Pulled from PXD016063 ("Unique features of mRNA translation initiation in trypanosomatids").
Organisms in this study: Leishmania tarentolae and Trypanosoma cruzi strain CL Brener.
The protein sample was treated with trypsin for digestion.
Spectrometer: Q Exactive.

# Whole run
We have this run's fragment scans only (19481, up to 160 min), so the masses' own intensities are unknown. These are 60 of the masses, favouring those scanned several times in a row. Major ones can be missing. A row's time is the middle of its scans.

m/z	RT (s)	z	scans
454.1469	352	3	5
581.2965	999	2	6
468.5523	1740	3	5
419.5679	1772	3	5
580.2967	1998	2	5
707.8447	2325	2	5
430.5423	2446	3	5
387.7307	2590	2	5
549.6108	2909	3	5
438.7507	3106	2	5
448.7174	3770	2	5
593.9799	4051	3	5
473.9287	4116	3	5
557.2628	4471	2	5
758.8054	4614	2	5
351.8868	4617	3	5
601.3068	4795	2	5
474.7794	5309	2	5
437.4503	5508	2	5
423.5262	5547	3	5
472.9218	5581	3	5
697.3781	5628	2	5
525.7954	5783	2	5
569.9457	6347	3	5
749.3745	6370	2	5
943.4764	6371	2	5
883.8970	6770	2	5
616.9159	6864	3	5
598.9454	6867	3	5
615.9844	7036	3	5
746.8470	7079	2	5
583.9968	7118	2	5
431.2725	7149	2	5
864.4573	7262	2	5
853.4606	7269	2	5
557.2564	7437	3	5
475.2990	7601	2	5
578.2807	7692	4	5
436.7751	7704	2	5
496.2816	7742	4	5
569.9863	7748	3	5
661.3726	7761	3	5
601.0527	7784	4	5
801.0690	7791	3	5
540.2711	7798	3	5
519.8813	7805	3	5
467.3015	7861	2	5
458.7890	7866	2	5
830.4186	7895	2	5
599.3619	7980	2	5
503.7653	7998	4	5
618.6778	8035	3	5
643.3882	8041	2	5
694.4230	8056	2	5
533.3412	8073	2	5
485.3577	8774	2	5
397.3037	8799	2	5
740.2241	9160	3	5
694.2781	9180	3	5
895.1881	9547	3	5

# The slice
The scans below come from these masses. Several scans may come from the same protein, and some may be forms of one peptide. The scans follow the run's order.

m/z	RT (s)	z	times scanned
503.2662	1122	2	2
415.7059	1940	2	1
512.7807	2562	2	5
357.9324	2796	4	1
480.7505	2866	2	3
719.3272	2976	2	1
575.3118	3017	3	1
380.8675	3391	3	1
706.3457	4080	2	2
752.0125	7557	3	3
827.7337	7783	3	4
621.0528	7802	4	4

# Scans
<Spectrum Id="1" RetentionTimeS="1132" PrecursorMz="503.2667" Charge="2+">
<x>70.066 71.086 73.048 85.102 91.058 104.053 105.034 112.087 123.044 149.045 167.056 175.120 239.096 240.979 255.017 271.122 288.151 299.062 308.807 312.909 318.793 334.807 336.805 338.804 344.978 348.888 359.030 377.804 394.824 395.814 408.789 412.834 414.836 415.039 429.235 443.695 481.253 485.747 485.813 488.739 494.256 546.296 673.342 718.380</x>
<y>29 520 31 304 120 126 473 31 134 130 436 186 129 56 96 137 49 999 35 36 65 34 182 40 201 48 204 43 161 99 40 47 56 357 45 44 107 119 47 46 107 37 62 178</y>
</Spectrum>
Match: MRATGGVGTR
Confidence: 75%
Source protein: 40S ribosomal protein S14, putative (Tc00.1047053409117.20, Q4D6I5, Trypanosoma cruzi), if the peptide is right
Peak assignments: imm M 104.053, imm R-NH3 112.087, y1 175.120, b2-NH3 271.122, b2 288.151, y9-NH3^2 429.235, precursor-H2O^2 494.256, y6 546.296, b7 673.342, y8 718.380

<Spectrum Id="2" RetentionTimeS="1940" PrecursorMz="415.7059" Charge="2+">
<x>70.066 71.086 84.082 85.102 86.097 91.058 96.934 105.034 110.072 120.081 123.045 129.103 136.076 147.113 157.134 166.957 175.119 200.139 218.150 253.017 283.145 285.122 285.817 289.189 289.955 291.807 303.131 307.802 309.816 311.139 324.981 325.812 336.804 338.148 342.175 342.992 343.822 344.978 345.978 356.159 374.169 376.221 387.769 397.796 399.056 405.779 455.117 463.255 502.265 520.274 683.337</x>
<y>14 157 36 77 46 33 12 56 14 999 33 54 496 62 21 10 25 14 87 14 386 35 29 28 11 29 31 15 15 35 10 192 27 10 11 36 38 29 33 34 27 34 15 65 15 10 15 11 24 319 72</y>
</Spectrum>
Match: FYGSSAAK
Confidence: 99%
Source protein: 40S ribosomal protein S14, putative (Tc00.1047053409117.20, Q4D6I5, Trypanosoma cruzi)
Peak assignments: imm K-NH3 84.082, imm F 120.081, y1-H2O 129.103, imm Y 136.076, y1 147.113, y2-H2O 200.139, y2 218.150, a2 283.145, y3 289.189, int(GSSA) 303.131, b2 311.139, y7^2 342.175, y4 376.221, y5 463.255, y6-H2O 502.265, y6 520.274, y7 683.337

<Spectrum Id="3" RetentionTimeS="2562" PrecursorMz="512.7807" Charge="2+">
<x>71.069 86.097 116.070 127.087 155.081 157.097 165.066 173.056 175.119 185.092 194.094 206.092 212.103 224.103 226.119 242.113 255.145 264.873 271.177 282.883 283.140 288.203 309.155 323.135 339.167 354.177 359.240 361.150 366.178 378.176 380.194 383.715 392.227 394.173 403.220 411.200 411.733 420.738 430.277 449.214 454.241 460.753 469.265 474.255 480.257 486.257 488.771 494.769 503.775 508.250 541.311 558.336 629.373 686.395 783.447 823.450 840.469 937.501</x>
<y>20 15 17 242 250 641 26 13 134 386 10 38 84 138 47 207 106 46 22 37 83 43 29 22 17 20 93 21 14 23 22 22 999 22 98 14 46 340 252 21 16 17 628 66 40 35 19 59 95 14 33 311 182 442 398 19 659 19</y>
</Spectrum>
Match: SPGPGAQAALR
Confidence: 99%
Source protein: 40S ribosomal protein S14, putative (Tc00.1047053409117.20, Q4D6I5, Trypanosoma cruzi)
Peak assignments: imm L/I 86.097, int(PG-CO) 127.087, int(PG) 155.081, a2 157.097, y1 175.119, b2 185.092, int(GPG) 212.103, b3-H2O 224.103, int(PGA) 226.119, b3 242.113, y2-NH3 271.177, int(GPGA) 283.140, y2 288.203, int(PGPG) 309.155, b4 339.167, int(PGAQ) 354.177, y3 359.240, b5-H2O 378.176, int(PGPGA) 380.194, y8-NH3^2 383.715, y8^2 392.227, y9^2 420.738, y4 430.277, b6-H2O 449.214, y10-NH3^2 460.753, y10^2 469.265, precursor-H2O^2 503.775, int(PGPGAQ) 508.250, y5-NH3 541.311, y5 558.336, y6 629.373, y7 686.395, y8 783.447, y9-NH3 823.450, y9 840.469

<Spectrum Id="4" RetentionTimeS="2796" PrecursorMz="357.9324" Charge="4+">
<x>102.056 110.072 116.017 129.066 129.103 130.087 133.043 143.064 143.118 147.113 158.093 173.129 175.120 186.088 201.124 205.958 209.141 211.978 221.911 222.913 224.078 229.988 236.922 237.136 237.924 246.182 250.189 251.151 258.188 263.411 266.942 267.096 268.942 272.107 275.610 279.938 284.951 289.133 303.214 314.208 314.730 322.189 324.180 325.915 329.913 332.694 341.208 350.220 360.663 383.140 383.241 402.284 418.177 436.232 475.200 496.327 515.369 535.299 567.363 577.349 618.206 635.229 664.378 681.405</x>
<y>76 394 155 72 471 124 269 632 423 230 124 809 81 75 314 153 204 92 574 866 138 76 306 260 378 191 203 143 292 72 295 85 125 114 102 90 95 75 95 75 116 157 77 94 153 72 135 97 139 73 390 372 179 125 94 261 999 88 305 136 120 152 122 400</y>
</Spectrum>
Match: C[+57.0215]KEC[+57.0215]GINALHVK
Confidence: 99%
Source protein: 40S ribosomal protein S14, putative (Tc00.1047053409117.20, Q4D6I5, Trypanosoma cruzi)
Peak assignments: imm E 102.056, imm H 110.072, y1-H2O 129.103, y1-NH3 130.087, a1 133.043, y1 147.113, y2 246.182, b2-NH3 272.107, b2 289.133, int(ALH) 322.189, y6-NH3^2 332.694, y6^2 341.208, int(LHV) 350.220, y3 383.241, b3 418.177, int(NALH) 436.232, int(KEC[+57.0215]G) 475.200, y4 496.327, y5 567.363, b5-NH3 618.206, b5 635.229, y6-NH3 664.378, y6 681.405

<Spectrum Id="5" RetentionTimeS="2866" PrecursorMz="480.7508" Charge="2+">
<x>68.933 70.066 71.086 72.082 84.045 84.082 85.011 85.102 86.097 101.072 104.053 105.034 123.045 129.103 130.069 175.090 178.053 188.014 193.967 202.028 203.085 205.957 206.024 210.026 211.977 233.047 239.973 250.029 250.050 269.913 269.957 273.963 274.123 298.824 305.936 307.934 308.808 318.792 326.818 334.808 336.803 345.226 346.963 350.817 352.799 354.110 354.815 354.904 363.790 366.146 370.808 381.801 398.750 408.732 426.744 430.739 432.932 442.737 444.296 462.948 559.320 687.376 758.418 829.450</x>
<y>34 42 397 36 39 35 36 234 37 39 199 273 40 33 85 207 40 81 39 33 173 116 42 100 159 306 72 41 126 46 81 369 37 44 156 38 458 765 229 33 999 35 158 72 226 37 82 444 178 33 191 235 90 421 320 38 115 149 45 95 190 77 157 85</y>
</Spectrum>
Match: MAAQDVVAR
Confidence: 90%
Source protein: 40S ribosomal protein S14, putative (Tc00.1047053409117.20, Q4D6I5, Trypanosoma cruzi)
Peak assignments: imm V 72.082, imm Q-NH3 84.045, imm Q 101.072, imm M 104.053, a2 175.090, b2 203.085, b3 274.123, y3 345.226, y4 444.296, y5 559.320, y6 687.376, y7 758.418, y8 829.450

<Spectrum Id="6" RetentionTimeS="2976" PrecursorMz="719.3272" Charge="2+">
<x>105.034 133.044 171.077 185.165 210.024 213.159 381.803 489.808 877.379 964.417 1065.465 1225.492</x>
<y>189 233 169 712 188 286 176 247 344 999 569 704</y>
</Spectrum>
Match: VIC[+57.0215]TSAEDC[+57.0215]QVR
Confidence: 90%
Source protein: Mitochondrial oligo_U binding protein TBRGG1, putative (Tc00.1047053507927.20, Q4D590, Trypanosoma cruzi)
Peak assignments: imm C(cam) 133.044, a2 185.165, b2 213.159, y7 877.379, y8 964.417, y9 1065.465, y10 1225.492

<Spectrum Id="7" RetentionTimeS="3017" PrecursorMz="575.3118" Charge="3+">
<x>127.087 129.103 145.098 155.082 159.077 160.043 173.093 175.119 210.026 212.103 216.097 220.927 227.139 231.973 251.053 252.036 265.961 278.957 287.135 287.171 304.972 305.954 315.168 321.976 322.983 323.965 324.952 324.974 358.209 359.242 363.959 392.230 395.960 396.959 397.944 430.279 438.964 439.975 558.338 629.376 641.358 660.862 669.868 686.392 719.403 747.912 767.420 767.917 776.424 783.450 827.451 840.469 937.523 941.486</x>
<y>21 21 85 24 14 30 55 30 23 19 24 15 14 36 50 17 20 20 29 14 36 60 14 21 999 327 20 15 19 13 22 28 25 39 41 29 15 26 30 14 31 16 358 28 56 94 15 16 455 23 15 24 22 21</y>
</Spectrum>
Relative to scan 3, this peptide measures about 699.37 Da heavier. Recurring here: scan 3's y3, y4, y5, y6, y7, y8, y8^2 and y9. Moved by the same mass: scan 3's b3 to 941.486 (b11 here).
Match: ATGGVGTRSPGPGAQAALR
Confidence: 99%
Source protein: 40S ribosomal protein S14, putative (Tc00.1047053409117.20, Q4D6I5, Trypanosoma cruzi)
Peak assignments: a2 145.098, b2-H2O 155.082, int(TG) 159.077, b2 173.093, y1 175.119, b3-H2O 212.103, int(TGG) 216.097, b4 287.135, int(TGGV) 315.168, y3 359.242, y8^2 392.230, y4 430.279, y5 558.338, y6 629.376, y13^2 641.358, y14-H2O^2 660.862, y14^2 669.868, y7 686.392, y15^2 719.403, y16^2 747.912, y17-H2O^2 767.420, y17-NH3^2 767.917, y17^2 776.424, y8 783.450, y9 840.469, y10 937.523, b11 941.486

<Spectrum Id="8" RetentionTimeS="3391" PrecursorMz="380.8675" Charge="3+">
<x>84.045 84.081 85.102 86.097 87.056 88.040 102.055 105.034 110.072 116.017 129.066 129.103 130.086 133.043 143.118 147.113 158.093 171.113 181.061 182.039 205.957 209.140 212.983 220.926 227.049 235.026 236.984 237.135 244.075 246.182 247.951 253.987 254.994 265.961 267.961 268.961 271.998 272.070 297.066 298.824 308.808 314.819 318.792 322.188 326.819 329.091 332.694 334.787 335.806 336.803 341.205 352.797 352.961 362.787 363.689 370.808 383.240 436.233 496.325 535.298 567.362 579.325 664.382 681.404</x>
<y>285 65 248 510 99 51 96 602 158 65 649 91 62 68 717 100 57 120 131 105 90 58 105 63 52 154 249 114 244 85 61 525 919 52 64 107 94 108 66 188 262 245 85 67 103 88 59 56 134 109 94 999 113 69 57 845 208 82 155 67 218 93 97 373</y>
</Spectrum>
Relative to scan 4, the neutral mass is about 288.12 Da lighter. Shared peaks include that scan's y1, y2, y3, y4, y5, y6 and y6^2.
Match: EC[+57.0215]GINALHVK
Confidence: 99%
Source protein: 40S ribosomal protein S14, putative (Tc00.1047053409117.20, Q4D6I5, Trypanosoma cruzi)
Peak assignments: imm E-H2O 84.045, imm K-NH3 84.081, imm L/I 86.097, imm N 87.056, a1 102.055, imm H 110.072, y1-H2O 129.103, y1-NH3 130.086, imm C(cam) 133.043, y1 147.113, y2 246.182, b2-H2O 272.070, b3-H2O 329.091, y6-NH3^2 332.694, y6^2 341.205, y3 383.240, y4 496.325, y5 567.362, y6-NH3 664.382, y6 681.404

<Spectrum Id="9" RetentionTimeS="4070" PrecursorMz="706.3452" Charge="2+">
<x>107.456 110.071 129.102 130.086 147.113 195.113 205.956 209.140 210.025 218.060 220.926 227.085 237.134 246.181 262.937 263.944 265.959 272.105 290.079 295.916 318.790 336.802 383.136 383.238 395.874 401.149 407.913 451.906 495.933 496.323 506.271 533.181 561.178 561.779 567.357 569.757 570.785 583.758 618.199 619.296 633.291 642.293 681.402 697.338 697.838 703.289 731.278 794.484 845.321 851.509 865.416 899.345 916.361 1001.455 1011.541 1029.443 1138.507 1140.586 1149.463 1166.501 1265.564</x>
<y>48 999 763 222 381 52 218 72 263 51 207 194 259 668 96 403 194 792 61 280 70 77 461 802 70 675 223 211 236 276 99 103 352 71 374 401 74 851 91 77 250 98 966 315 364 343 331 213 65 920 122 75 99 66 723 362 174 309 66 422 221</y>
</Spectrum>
Compared with scan 4, the neutral mass is about 17.02 Da lighter. Recurring here: that scan's y1, y2, y3, y4, y5 and y6. Shifted by that mass: scan 4's b2 to 272.105, b3 to 401.149, b5 to 618.199.
Match: C[+39.9949]KEC[+57.0215]GINALHVK
Confidence: 75%
Source protein: 40S ribosomal protein S14, putative (Tc00.1047053409117.20, Q4D6I5, Trypanosoma cruzi), if the peptide is right
Peak assignments: imm H 110.071, y1-H2O 129.102, y1-NH3 130.086, y1 147.113, int(HV-CO) 209.140, int(C[+57.0215]G) 218.060, int(HV) 237.134, y2 246.181, b2 272.105, int(EC[+57.0215]) 290.079, b3-H2O 383.136, y3 383.238, b3 401.149, y4 496.323, y9^2 506.271, a4 533.181, b4 561.178, y5 567.357, y10^2 570.785, b10^2 583.758, b5 618.199, b11^2 633.291, y6 681.402, precursor-H2O^2 697.338, precursor-NH3^2 697.838, a6 703.289, b6 731.278, y7 794.484, b7 845.321, y8 851.509, b8-NH3 899.345, b8 916.361, a9 1001.455, y9 1011.541, b9 1029.443, a10 1138.507, y10 1140.586, b10-NH3 1149.463, b10 1166.501, b11 1265.564

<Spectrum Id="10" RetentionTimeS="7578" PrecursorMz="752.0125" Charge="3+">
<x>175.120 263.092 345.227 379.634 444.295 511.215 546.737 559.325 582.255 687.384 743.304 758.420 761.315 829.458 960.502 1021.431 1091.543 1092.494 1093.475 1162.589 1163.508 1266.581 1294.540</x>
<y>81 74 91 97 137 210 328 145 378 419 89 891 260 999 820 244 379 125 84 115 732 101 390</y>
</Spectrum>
Against scan 5, the neutral mass is about 1293.53 Da heavier. The peaks in common include that scan's y3, y4, y5, y6, y7 and y8.
Match: ADRDESSPYAAMMAAQDVVAR
Confidence: 99%
Source protein: 40S ribosomal protein S14, putative (Tc00.1047053409117.20, Q4D6I5, Trypanosoma cruzi)
Peak assignments: y1 175.120, int(MM) 263.092, y3 345.227, y4 444.295, b9^2 511.215, b10^2 546.737, y5 559.325, b11^2 582.255, y6 687.384, b7-H2O 743.304, y7 758.420, b7 761.315, y8 829.458, y9 960.502, b9 1021.431, y10 1091.543, y11 1162.589, b11 1163.508, b12 1294.540

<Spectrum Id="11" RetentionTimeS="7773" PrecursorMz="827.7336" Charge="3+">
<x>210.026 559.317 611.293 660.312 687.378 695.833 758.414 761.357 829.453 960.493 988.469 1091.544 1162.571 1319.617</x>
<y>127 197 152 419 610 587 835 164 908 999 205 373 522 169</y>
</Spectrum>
Relative to scan 10, this peptide measures about 227.16 Da heavier. Recurring here: scan 10's y5, y6, y7, y8, y9 and y11. Moved by the same mass, divided by the ion's charge: that scan's b7 to 988.469 (b9 here), b10^2 to 660.312 (b12^2 here), b11^2 to 695.833 (b13^2 here).
Match: VKADRDESSPYAAMMAAQDVVAR
Confidence: 90%
Source protein: 40S ribosomal protein S14, putative (Tc00.1047053409117.20, Q4D6I5, Trypanosoma cruzi)
Peak assignments: y5 559.317, b12^2 660.312, y6 687.378, b13^2 695.833, y7 758.414, b14^2 761.357, y8 829.453, y9 960.493, b9 988.469, y11 1162.571, b12 1319.617

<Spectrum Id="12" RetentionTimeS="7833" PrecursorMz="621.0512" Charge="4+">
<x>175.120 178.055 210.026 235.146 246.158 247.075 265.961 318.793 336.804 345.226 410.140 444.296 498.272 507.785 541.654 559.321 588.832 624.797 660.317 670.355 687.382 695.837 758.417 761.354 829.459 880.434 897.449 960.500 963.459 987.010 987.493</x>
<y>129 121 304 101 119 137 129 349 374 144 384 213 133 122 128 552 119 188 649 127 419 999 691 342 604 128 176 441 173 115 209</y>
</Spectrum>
The same neutral mass as scan 11, at another charge. The peaks in common include scan 11's b12^2, b13^2, b14^2, y5, y6, y7, y8 and y9.
Match: VKADRDESSPYAAMMAAQDVVAR
Confidence: 99%
Source protein: 40S ribosomal protein S14, putative (Tc00.1047053409117.20, Q4D6I5, Trypanosoma cruzi)
Peak assignments: y1 175.120, y2 246.158, y3 345.226, y4 444.296, y5 559.321, b11^2 624.797, b12^2 660.317, y6-NH3 670.355, y6 687.382, b13^2 695.837, y7 758.417, b14^2 761.354, y8 829.459, y9 960.500

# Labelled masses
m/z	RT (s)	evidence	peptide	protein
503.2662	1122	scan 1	MRATGGVGTR (uncertain)	40S ribosomal protein S14, putative (Q4D6I5), if the peptide is right
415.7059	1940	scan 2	FYGSSAAK	40S ribosomal protein S14, putative (Q4D6I5)
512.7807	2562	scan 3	SPGPGAQAALR	40S ribosomal protein S14, putative (Q4D6I5)
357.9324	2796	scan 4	C[+57.0215]KEC[+57.0215]GINALHVK	40S ribosomal protein S14, putative (Q4D6I5)
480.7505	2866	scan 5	MAAQDVVAR	40S ribosomal protein S14, putative (Q4D6I5)
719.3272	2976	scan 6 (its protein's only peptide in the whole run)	VIC[+57.0215]TSAEDC[+57.0215]QVR	Mitochondrial oligo_U binding protein TBRGG1, putative (Q4D590) (rests on one peptide)
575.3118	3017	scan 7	ATGGVGTRSPGPGAQAALR	40S ribosomal protein S14, putative (Q4D6I5)
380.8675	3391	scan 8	EC[+57.0215]GINALHVK	40S ribosomal protein S14, putative (Q4D6I5)
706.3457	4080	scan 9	C[+39.9949]KEC[+57.0215]GINALHVK (uncertain)	40S ribosomal protein S14, putative (Q4D6I5), if the peptide is right
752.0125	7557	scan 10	ADRDESSPYAAMMAAQDVVAR	40S ribosomal protein S14, putative (Q4D6I5)
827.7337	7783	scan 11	VKADRDESSPYAAMMAAQDVVAR	40S ribosomal protein S14, putative (Q4D6I5)
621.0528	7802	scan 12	VKADRDESSPYAAMMAAQDVVAR	40S ribosomal protein S14, putative (Q4D6I5)

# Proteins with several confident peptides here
- Scans 2, 3, 4, 5, 7, 8, 10, 11 and 12: 8 peptides of 40S ribosomal protein S14, putative (Tc00.1047053409117.20, Q4D6I5, Trypanosoma cruzi). These scans cover residues 9-16, 55-89 and 92-110 of its 144 residues. Scans 1 and 9 may belong here too.